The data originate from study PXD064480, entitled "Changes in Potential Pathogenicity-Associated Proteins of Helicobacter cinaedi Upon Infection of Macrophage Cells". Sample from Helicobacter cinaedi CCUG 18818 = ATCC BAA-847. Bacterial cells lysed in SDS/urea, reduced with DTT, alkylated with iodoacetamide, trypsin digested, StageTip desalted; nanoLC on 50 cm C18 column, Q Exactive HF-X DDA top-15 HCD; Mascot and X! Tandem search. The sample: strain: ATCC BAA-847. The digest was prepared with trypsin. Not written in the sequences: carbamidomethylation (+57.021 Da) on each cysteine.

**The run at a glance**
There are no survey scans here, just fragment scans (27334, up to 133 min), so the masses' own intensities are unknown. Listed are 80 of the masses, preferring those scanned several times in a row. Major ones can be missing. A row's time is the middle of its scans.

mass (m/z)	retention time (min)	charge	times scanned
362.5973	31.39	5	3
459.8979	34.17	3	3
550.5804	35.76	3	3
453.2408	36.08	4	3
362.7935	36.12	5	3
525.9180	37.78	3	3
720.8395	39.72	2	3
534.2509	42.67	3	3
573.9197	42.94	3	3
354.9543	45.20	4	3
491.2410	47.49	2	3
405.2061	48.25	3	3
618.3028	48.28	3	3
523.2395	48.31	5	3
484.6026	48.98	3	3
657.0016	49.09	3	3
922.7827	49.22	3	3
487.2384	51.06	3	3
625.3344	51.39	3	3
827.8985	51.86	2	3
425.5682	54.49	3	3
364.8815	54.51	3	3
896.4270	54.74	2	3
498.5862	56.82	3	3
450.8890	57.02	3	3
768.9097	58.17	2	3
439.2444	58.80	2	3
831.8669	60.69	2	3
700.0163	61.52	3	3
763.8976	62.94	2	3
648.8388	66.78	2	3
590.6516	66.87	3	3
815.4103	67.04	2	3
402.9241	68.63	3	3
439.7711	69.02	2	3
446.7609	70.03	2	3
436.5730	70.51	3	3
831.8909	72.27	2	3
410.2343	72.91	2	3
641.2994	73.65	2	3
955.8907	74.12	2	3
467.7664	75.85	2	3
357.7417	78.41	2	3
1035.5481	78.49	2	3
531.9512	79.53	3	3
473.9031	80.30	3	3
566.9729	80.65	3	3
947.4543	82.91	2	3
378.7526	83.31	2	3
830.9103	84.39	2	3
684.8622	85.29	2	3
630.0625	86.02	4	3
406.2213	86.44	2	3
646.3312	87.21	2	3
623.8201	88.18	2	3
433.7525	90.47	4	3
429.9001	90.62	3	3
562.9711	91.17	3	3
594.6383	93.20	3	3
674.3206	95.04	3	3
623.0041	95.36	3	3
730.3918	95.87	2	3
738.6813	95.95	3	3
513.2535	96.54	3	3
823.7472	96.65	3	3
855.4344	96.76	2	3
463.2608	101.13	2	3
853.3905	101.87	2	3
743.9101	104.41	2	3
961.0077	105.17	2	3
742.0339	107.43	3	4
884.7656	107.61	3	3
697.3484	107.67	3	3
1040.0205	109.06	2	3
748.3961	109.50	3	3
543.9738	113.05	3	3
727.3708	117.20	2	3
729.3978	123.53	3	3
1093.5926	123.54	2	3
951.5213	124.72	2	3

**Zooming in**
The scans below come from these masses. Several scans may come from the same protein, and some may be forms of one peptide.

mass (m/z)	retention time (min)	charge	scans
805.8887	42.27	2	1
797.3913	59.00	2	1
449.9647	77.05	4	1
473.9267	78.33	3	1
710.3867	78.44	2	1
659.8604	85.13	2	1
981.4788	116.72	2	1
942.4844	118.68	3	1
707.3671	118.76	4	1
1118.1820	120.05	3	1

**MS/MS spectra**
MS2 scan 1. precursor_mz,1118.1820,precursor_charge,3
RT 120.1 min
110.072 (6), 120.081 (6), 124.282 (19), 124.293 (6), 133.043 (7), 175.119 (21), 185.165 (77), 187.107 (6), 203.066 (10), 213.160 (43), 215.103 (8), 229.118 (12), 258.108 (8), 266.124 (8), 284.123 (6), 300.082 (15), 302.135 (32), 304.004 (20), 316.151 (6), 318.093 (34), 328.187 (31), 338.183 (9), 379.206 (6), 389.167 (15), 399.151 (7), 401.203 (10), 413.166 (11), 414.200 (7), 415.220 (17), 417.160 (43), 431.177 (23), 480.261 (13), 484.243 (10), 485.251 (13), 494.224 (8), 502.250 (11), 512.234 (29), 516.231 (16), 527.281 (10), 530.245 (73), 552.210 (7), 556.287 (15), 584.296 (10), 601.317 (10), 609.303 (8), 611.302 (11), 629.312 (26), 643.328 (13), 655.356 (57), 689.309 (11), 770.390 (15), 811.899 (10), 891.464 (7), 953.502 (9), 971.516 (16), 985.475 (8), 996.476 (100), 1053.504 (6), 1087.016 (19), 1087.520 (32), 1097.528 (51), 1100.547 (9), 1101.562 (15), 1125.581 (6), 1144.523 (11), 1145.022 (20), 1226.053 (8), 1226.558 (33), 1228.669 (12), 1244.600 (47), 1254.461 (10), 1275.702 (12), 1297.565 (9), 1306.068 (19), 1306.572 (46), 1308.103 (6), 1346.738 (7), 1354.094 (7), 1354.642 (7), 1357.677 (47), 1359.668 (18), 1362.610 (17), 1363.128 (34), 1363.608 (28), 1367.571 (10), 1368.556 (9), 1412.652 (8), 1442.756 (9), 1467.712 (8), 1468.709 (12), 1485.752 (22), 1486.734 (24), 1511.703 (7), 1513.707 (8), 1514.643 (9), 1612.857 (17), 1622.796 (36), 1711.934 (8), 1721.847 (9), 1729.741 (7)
Putative peptide: VLDSDVICYDGFCSVHQLFTPEDVAFYR
Estimated confidence: 0.99
Source protein: Quinolinate synthase (nadA, A0AAI8MME4)
Annotated peaks:
- imm. H, 110.072
- imm. F, 120.081
- imm. C(cam), 133.043
- y1, 175.119
- a2, 185.165
- internal-SV, 187.107
- internal-DS, 203.066
- b2, 213.160
- internal-DV, 215.103
- internal-LD, 229.118
- internal-HQ, 266.124
- internal-SDV-H2O, 284.123
- internal-DSD-H2O, 300.082
- internal-SDV, 302.135
- internal-LDS, 316.151
- internal-DSD, 318.093
- b3, 328.187
- y2, 338.183
- internal-HQL, 379.206
- b4, 415.220
- internal-DSDV, 417.160
- internal-LDSD, 431.177
- y3, 485.251
- a5, 502.250
- b5-H2O, 512.234
- b5, 530.245
- internal-ICYD, 552.210
- y4, 556.287
- a6, 601.317
- b6-H2O, 611.302
- b6, 629.312
- y5, 655.356
- y6, 770.390
- y13 2+, 811.899
- y8, 996.476
- y18 2+, 1087.016
- y18 2+ iso1, 1087.520
- y9, 1097.528
- y19 2+, 1144.523
- y19 2+ iso1, 1145.022
- y20 2+, 1226.053
- y10, 1244.600
- y21-NH3 2+, 1297.565
- y21 2+, 1306.068
- y21 2+ iso1, 1306.572
- y22-NH3 2+, 1354.094
- y11, 1357.677
- y22 2+, 1362.610
- y12-H2O, 1467.712
- y12-NH3, 1468.709
- y12, 1485.752
- y13, 1622.796
- y14, 1721.847

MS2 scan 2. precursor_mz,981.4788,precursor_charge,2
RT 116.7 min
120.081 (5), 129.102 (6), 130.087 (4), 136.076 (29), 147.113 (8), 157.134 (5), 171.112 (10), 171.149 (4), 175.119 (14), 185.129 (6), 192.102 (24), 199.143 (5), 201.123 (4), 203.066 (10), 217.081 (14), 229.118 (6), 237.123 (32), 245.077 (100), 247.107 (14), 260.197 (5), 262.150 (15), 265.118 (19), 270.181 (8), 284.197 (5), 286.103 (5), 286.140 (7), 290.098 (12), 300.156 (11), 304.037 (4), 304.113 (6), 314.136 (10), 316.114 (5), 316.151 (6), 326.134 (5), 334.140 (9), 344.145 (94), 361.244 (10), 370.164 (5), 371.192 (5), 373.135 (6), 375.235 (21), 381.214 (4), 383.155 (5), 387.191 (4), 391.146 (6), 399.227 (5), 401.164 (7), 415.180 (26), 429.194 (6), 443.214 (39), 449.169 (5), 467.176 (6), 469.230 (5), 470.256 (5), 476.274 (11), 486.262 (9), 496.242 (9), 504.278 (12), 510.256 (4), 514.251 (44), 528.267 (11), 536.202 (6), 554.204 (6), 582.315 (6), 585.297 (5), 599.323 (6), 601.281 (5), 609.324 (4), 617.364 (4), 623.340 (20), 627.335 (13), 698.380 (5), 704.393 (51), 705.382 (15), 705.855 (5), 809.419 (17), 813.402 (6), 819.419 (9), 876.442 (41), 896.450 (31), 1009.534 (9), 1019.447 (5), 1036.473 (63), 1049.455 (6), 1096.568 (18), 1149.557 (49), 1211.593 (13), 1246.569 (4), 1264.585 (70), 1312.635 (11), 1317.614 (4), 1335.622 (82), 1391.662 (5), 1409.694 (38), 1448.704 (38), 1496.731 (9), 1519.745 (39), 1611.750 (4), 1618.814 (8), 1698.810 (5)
Putative peptide: DEVVALADLCGDSLELSR
Estimated confidence: 0.99
Source protein: Quinolinate synthase (nadA, A0AAI8MME4)
Annotated peaks:
- internal-AL-CO, 157.134
- internal-VA, 171.112
- internal-VV-CO, 171.149
- y1, 175.119
- internal-AL, 185.129
- internal-VV, 199.143
- internal-SL, 201.123
- internal-DS, 203.066
- a2, 217.081
- internal-EV, 229.118
- b2, 245.077
- y2, 262.150
- internal-VVA, 270.181
- internal-VAL, 284.197
- internal-LAD, 300.156
- a3, 316.151
- b3-H2O, 326.134
- b3, 344.145
- internal-ALAD, 371.192
- y3, 375.235
- internal-EVVA, 399.227
- b4, 443.214
- y4-H2O, 486.262
- b5-H2O, 496.242
- y4, 504.278
- b5, 514.251
- b6-H2O, 609.324
- y5, 617.364
- b6, 627.335
- y6, 704.393
- b8, 813.402
- y7, 819.419
- y8, 876.442
- y9-NH3, 1019.447
- y9, 1036.473
- y10, 1149.557
- y11-H2O, 1246.569
- y11, 1264.585
- y12-H2O, 1317.614
- y12, 1335.622
- y13, 1448.704
- y14, 1519.745
- y15, 1618.814

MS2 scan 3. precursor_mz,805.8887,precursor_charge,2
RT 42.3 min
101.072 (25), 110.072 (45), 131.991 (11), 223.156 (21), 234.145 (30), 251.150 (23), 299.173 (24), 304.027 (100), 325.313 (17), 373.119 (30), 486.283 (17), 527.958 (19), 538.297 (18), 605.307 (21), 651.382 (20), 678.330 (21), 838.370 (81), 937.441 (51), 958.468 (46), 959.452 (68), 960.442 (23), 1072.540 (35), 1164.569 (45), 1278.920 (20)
Putative peptide: VAQM(+15.99)GGLVCTSANASK selected as M+1
Estimated confidence: 0.90
Source protein: Quinolinate synthase (nadA, A0AAI8MME4)
Annotated peaks:
- imm. Q, 101.072
- y2, 234.145
- b3, 299.173
- y8, 838.370
- y9, 937.441
- y12, 1164.569

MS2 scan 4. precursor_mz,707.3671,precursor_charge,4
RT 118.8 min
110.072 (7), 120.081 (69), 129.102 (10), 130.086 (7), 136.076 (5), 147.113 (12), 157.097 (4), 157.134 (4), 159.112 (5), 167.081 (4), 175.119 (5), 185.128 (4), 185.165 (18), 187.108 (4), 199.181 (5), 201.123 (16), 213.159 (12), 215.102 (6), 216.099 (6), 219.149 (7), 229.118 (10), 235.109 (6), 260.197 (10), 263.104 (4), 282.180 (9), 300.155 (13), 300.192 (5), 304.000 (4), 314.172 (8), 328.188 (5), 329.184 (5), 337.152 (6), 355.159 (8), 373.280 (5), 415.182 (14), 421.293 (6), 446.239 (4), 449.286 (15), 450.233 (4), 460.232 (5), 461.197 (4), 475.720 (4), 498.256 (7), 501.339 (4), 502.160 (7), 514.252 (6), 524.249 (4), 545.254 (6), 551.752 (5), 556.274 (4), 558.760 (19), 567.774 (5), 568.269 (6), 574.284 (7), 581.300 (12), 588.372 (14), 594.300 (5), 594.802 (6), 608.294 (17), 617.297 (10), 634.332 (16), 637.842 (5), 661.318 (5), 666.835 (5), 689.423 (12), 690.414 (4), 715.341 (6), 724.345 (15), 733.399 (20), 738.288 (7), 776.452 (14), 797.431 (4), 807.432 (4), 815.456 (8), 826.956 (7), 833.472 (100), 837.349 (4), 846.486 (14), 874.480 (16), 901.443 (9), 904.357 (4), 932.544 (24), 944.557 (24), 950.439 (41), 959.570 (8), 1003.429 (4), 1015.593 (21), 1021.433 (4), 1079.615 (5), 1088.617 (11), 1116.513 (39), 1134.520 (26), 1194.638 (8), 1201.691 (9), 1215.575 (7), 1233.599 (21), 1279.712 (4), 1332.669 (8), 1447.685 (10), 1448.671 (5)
Putative peptide: IVVHPECDPSVVDLADFVGSTSQIIK selected as M+1
Estimated confidence: 0.99
Source protein: Quinolinate synthase (nadA, A0AAI8MME4)
Annotated peaks:
- imm. H, 110.072
- imm. F, 120.081
- y1-H2O, 129.102
- y1-NH3, 130.086
- y1, 147.113
- internal-VG, 157.097
- internal-LA-CO, 157.134
- internal-SV-CO, 159.112
- internal-LA, 185.128
- a2, 185.165
- internal-SV, 187.108
- internal-DL-CO, 201.123
- b2, 213.159
- internal-VD, 215.102
- internal-SQ, 216.099
- internal-DL, 229.118
- internal-DF-CO, 235.109
- y2, 260.197
- internal-DF, 263.104
- internal-DLA, 300.155
- internal-VVD, 314.172
- internal-VDL, 328.188
- internal-SQI, 329.184
- y3, 373.280
- internal-DLAD, 415.182
- a4, 421.293
- b4, 449.286
- b8 2+, 475.720
- internal-PSVVD, 498.256
- y4, 501.339
- internal-PECD, 502.160
- b9 2+, 524.249
- b10-H2O 2+, 558.760
- y5, 588.372
- b11-H2O 2+, 608.294
- b11 2+, 617.297
- b12 2+, 666.835
- y6, 689.423
- b13-H2O 2+, 715.341
- b13 2+, 724.345
- y7, 776.452
- y8-H2O, 815.456
- y8, 833.472
- y9, 932.544
- b8, 950.439
- y10, 1079.615
- b10-H2O, 1116.513
- b10, 1134.520
- y11, 1194.638
- b11-H2O, 1215.575
- b11, 1233.599
- b12, 1332.669
- b13, 1447.685

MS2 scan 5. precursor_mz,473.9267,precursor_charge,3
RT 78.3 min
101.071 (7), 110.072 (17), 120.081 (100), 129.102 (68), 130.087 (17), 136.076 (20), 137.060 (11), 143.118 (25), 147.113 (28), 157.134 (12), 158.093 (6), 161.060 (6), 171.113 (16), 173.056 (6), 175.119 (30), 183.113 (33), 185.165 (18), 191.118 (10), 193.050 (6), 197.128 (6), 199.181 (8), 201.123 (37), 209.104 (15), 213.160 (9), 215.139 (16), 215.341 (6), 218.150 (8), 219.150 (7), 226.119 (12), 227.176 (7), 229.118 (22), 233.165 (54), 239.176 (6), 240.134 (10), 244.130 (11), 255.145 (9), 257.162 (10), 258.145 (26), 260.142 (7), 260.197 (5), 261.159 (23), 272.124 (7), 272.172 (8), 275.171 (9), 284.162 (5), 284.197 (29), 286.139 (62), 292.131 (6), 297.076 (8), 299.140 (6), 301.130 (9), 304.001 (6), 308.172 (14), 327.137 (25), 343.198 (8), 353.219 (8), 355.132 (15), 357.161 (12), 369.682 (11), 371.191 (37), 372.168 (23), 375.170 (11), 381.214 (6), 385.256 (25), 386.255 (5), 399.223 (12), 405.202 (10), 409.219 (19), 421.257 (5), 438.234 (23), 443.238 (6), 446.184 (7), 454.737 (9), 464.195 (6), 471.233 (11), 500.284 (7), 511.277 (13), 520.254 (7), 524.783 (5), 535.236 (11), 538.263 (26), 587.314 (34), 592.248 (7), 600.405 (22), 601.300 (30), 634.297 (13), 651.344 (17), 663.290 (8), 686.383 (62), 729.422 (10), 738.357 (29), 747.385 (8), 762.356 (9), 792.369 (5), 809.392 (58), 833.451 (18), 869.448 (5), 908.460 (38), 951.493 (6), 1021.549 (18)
Putative peptide: LDGLLVAHYYQK
Estimated confidence: 0.99
Source protein: Quinolinate synthase (nadA, A0AAI8MME4)
Annotated peaks:
- imm. Q, 101.071
- imm. H, 110.072
- y1-H2O, 129.102
- y1-NH3, 130.087
- imm. Y, 136.076
- y1, 147.113
- a2, 201.123
- b2, 229.118
- y2-H2O, 257.162
- a3, 258.145
- y2, 275.171
- internal-GLL, 284.197
- b3, 286.139
- internal-VAH, 308.172
- y5 2+, 369.682
- internal-AHY, 372.168
- b4-H2O, 381.214
- b4, 399.223
- y6 2+, 405.202
- internal-LVAH, 421.257
- y3, 438.234
- y7 2+, 454.737
- internal-HYY, 464.195
- internal-VAHY, 471.233
- y8 2+, 511.277
- internal-HYYQ, 592.248
- y4, 601.300
- y5, 738.357
- y6-NH3, 792.369
- y6, 809.392
- y7, 908.460
- y8, 1021.549
Likely also present: LFVSDIPR, charge 2, m/z 473.77; its peaks: y1 175.119, b2 261.159, y2 272.172, y3 385.256, y4 500.284, y5 587.314, y6 686.383, y7 833.451

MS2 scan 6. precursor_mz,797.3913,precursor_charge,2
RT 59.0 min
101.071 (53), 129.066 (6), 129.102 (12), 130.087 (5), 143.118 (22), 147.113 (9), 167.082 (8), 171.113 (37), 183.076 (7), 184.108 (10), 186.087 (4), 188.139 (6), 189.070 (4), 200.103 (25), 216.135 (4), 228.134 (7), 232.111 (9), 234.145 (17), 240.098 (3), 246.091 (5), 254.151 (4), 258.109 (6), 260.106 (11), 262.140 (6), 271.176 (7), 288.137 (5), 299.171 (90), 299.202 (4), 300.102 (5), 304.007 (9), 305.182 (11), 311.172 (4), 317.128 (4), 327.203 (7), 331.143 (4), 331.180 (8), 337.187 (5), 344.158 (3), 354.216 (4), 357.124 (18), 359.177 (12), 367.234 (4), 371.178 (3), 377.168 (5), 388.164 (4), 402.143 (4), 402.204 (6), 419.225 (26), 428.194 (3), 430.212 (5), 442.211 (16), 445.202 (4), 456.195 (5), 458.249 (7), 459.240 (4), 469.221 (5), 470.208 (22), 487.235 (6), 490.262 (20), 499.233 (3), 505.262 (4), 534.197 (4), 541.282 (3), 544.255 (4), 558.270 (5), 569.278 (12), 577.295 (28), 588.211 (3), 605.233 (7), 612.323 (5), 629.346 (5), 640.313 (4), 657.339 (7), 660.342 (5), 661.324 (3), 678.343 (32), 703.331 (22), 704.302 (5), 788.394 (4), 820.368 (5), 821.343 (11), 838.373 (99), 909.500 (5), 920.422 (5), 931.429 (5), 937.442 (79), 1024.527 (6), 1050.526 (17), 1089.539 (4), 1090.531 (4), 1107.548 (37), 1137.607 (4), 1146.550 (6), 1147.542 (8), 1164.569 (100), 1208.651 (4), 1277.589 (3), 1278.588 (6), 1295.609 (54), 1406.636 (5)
Putative peptide: VAQMGGLVCTSANASK
Estimated confidence: 0.99
Source protein: Quinolinate synthase (nadA, A0AAI8MME4)
Annotated peaks:
- imm. Q, 101.071
- y1-H2O, 129.102
- y1-NH3, 130.087
- a2, 143.118
- y1, 147.113
- b2, 171.113
- internal-AN, 186.087
- internal-MG, 189.070
- internal-AQ, 200.103
- y2-H2O, 216.135
- internal-GGL, 228.134
- internal-QM-CO, 232.111
- y2, 234.145
- internal-MGG, 246.091
- internal-QM, 260.106
- a3, 271.176
- b3, 299.171
- y3, 305.182
- internal-QMG, 317.128
- internal-GGLV, 327.203
- internal-AQM, 331.143
- internal-SANA, 344.158
- internal-MGGL, 359.177
- internal-AQMG, 388.164
- y4, 419.225
- b4, 430.212
- a5, 459.240
- y9 2+, 469.221
- b5-NH3, 470.208
- b5, 487.235
- y5, 490.262
- b6, 544.255
- y6, 577.295
- a7, 629.346
- b7-NH3, 640.313
- b7, 657.339
- y7, 678.343
- y14-H2O 2+, 703.331
- y8-H2O, 820.368
- y8-NH3, 821.343
- y8, 838.373
- y9-NH3, 920.422
- y9, 937.442
- y10, 1050.526
- y11-H2O, 1089.539
- y11-NH3, 1090.531
- y11, 1107.548
- y12-H2O, 1146.550
- y12-NH3, 1147.542
- y12, 1164.569
- y13-H2O, 1277.589
- y13-NH3, 1278.588
- y13, 1295.609
- y14-NH3, 1406.636
Likely also present: GAEQAIDKYIKDDK, charge 2, m/z 797.41; its peaks: b2 129.066, b3 258.109, y2 262.140, y3 377.168, y4 505.262, y7 909.500, y8 1024.527, y10 1208.651

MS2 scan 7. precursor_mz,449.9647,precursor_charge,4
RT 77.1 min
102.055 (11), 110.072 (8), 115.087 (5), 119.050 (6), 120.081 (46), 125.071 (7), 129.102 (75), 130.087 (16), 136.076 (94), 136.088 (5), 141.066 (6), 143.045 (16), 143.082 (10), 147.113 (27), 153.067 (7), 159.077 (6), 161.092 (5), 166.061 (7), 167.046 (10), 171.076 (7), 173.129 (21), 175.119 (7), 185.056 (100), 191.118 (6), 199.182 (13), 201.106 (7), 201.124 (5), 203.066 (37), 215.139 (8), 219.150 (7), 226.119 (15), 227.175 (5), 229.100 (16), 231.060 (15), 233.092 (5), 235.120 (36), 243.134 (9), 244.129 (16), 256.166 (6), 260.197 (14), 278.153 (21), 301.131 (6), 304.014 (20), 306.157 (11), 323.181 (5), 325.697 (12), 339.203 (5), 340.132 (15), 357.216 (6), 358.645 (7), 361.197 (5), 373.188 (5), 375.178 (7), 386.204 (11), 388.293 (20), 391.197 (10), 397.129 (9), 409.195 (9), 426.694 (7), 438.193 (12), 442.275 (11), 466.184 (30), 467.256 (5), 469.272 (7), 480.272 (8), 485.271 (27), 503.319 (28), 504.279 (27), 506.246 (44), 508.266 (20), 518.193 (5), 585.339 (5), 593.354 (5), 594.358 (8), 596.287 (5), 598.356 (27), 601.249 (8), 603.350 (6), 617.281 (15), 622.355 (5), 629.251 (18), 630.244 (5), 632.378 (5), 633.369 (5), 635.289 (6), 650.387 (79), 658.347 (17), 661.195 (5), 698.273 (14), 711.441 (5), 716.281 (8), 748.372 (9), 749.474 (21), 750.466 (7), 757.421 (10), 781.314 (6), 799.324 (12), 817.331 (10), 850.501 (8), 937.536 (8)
Putative peptide: no confident match

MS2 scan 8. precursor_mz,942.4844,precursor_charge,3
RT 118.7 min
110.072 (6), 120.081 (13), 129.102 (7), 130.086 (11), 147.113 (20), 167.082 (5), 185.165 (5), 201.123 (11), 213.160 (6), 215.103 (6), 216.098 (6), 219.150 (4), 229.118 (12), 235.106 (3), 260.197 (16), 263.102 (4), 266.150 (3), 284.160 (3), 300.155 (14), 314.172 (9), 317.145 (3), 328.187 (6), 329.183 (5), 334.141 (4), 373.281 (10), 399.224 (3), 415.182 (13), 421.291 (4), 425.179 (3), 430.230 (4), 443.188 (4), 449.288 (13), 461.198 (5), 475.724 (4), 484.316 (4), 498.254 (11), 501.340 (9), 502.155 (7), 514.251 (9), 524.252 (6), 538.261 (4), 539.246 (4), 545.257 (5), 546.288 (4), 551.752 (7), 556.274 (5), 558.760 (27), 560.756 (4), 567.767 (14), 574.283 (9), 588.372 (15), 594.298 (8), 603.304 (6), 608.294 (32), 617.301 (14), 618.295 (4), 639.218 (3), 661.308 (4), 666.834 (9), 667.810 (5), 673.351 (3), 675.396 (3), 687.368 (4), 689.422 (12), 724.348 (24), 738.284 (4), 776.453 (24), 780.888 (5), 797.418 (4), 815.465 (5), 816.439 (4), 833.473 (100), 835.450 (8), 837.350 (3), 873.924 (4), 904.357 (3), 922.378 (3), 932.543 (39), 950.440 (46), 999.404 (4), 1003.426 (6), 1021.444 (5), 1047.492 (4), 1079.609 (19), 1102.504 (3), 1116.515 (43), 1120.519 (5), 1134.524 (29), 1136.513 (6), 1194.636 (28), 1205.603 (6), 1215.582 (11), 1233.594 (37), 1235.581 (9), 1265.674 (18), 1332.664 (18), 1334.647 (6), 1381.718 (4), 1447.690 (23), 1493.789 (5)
Putative peptide: IVVHPECDPSVVDLADFVGSTSQIIK
Estimated confidence: 0.99
Source protein: Quinolinate synthase (nadA, A0AAI8MME4)
Annotated peaks:
- imm. H, 110.072
- imm. F, 120.081
- y1-H2O, 129.102
- y1-NH3, 130.086
- y1, 147.113
- a2, 185.165
- internal-DL-CO, 201.123
- b2, 213.160
- internal-VD, 215.103
- internal-SQ, 216.098
- internal-DL, 229.118
- internal-DF-CO, 235.106
- y2, 260.197
- internal-DF, 263.102
- internal-PSV-H2O, 266.150
- internal-PSV, 284.160
- internal-DLA, 300.155
- internal-VVD, 314.172
- internal-TSQ, 317.145
- internal-VDL, 328.187
- internal-SQI, 329.183
- internal-ADF, 334.141
- y3, 373.281
- internal-VDLA, 399.224
- internal-DLAD, 415.182
- a4, 421.291
- internal-TSQI, 430.230
- b4, 449.288
- b8 2+, 475.724
- y4-NH3, 484.316
- internal-PSVVD, 498.254
- y4, 501.340
- b9 2+, 524.252
- b10-H2O 2+, 558.760
- b10 2+, 567.767
- y5, 588.372
- b11-H2O 2+, 608.294
- b11 2+, 617.301
- b12 2+, 666.834
- y6, 689.422
- b13 2+, 724.348
- y7, 776.453
- b14 2+, 780.888
- y8-H2O, 815.465
- y8-NH3, 816.439
- y8, 833.473
- b16 2+, 873.924
- y9, 932.543
- b8, 950.440
- b9, 1047.492
- y10, 1079.609
- b10-H2O, 1116.515
- b10, 1134.524
- y11, 1194.636
- a11, 1205.603
- b11-H2O, 1215.582
- b11, 1233.594
- y12, 1265.674
- b12, 1332.664
- b13, 1447.690
- y14, 1493.789

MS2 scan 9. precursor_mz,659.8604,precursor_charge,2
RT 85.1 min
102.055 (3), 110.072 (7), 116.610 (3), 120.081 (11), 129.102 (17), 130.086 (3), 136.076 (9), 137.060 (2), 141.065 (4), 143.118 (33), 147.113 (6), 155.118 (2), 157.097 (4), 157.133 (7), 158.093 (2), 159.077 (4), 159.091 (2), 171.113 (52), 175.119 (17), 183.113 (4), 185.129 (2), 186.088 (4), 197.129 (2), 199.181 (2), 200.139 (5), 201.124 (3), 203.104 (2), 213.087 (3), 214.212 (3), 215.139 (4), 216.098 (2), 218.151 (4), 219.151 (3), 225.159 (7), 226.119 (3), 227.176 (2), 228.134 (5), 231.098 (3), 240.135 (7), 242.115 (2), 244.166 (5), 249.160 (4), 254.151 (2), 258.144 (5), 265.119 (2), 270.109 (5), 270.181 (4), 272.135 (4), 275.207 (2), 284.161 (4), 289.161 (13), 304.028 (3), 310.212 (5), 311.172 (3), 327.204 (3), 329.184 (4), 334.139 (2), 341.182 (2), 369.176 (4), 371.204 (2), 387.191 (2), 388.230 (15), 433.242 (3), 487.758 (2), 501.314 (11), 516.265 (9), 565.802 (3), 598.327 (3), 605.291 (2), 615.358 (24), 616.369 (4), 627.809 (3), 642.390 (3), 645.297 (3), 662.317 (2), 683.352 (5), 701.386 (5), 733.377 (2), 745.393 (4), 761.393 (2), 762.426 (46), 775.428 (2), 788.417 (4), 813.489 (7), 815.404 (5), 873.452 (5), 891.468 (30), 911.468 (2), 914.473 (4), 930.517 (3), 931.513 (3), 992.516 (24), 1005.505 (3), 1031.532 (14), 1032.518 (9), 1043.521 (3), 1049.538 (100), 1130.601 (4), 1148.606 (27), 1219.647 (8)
Putative peptide: VAVGTEFNLVNR
Estimated confidence: 0.99
Source protein: Quinolinate synthase (nadA, A0AAI8MME4)
Annotated peaks:
- imm. E, 102.055
- imm. F, 120.081
- internal-VG-CO, 129.102
- internal-GT-H2O, 141.065
- a2, 143.118
- internal-VG, 157.097
- y1-NH3, 158.093
- internal-GT, 159.077
- b2, 171.113
- y1, 175.119
- internal-NL-CO, 200.139
- internal-TE-CO, 203.104
- internal-TE-H2O, 213.087
- internal-NL, 228.134
- internal-TE, 231.098
- internal-VGT-H2O, 240.135
- internal-VGT, 258.144
- b3, 270.181
- y2-NH3, 272.135
- y2, 289.161
- b4, 327.204
- internal-AVGT, 329.184
- y3-NH3, 371.204
- internal-VGTE, 387.191
- y3, 388.230
- y8-H2O 2+, 487.758
- y4, 501.314
- y9-H2O 2+, 516.265
- y10-H2O 2+, 565.802
- y5-NH3, 598.327
- y5, 615.358
- y6-NH3, 745.393
- y6, 762.426
- y7-H2O, 873.452
- y7, 891.468
- y8, 992.516
- y9-H2O, 1031.532
- y9-NH3, 1032.518
- y9, 1049.538
- y10-H2O, 1130.601
- y10, 1148.606
- y11, 1219.647

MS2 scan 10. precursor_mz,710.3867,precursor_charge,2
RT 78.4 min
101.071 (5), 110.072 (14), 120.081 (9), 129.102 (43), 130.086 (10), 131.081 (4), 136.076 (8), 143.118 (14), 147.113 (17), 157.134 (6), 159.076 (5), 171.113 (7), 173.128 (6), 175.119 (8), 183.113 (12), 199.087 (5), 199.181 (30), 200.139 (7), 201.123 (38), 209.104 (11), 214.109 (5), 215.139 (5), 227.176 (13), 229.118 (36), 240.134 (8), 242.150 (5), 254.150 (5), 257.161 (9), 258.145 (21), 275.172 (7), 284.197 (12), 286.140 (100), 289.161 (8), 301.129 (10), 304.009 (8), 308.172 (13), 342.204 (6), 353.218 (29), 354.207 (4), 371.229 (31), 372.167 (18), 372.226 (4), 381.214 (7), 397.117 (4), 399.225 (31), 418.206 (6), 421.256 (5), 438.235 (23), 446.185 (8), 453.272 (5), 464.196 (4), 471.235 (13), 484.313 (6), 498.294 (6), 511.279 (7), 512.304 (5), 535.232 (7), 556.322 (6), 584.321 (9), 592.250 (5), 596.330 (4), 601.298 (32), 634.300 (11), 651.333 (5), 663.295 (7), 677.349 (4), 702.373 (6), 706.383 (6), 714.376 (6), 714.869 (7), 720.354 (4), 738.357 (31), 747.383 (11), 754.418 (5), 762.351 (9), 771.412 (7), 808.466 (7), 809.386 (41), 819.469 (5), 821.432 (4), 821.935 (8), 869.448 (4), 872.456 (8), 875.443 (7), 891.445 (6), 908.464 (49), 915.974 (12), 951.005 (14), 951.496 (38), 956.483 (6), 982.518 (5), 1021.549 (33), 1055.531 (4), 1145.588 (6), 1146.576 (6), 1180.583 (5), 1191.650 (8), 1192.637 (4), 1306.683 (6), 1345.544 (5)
Same neutral mass as scan 5, in a different charge state and at about the same time. Shared peaks include that scan's y2, y3, y4, y5, y6, y7, y8 and y8 2+.
Putative peptide: LDGLLVAHYYQK
Estimated confidence: 0.99
Source protein: Quinolinate synthase (nadA, A0AAI8MME4)
Annotated peaks:
- imm. Q, 101.071
- imm. H, 110.072
- y1-H2O, 129.102
- y1-NH3, 130.086
- imm. Y, 136.076
- internal-GL-CO, 143.118
- y1, 147.113
- internal-GL, 171.113
- internal-LL-CO, 199.181
- a2, 201.123
- internal-AH, 209.104
- internal-LL, 227.176
- b2, 229.118
- y2-H2O, 257.161
- a3, 258.145
- y2, 275.172
- internal-GLL, 284.197
- b3, 286.140
- internal-HY, 301.129
- internal-VAH, 308.172
- a4, 371.229
- internal-AHY, 372.167
- b4-H2O, 381.214
- b4, 399.225
- internal-LVAH, 421.256
- y3, 438.235
- internal-HYY, 464.196
- internal-VAHY, 471.235
- a5, 484.313
- y8 2+, 511.279
- b5, 512.304
- internal-AHYY, 535.232
- internal-HYYQ, 592.250
- y10 2+, 596.330
- y4, 601.298
- y5, 738.357
- y6, 809.386
- b8, 819.469
- y7-NH3, 891.445
- y7, 908.464
- y8, 1021.549
- b10, 1145.588
- y10, 1191.650
- y11, 1306.683

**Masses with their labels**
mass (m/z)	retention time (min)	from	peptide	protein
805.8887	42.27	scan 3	VAQM(+15.99)GGLVCTSANASK selected as M+1	nadA
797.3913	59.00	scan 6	VAQMGGLVCTSANASK	nadA
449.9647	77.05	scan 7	unlabelled	-
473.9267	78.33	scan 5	LDGLLVAHYYQK	nadA
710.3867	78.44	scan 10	LDGLLVAHYYQK	nadA
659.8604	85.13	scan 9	VAVGTEFNLVNR	nadA
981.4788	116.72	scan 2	DEVVALADLCGDSLELSR	nadA
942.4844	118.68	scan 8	IVVHPECDPSVVDLADFVGSTSQIIK	nadA
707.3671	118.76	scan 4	IVVHPECDPSVVDLADFVGSTSQIIK selected as M+1	nadA
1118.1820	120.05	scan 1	VLDSDVICYDGFCSVHQLFTPEDVAFYR	nadA

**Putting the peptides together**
- Scans 1, 2, 3, 4, 5, 6, 8, 9 and 10: 6 peptides of Quinolinate synthase (nadA, A0AAI8MME4). These scans cover residues 15-44, 127-142, 185-212, 220-245 and 256-267 of its 336 residues.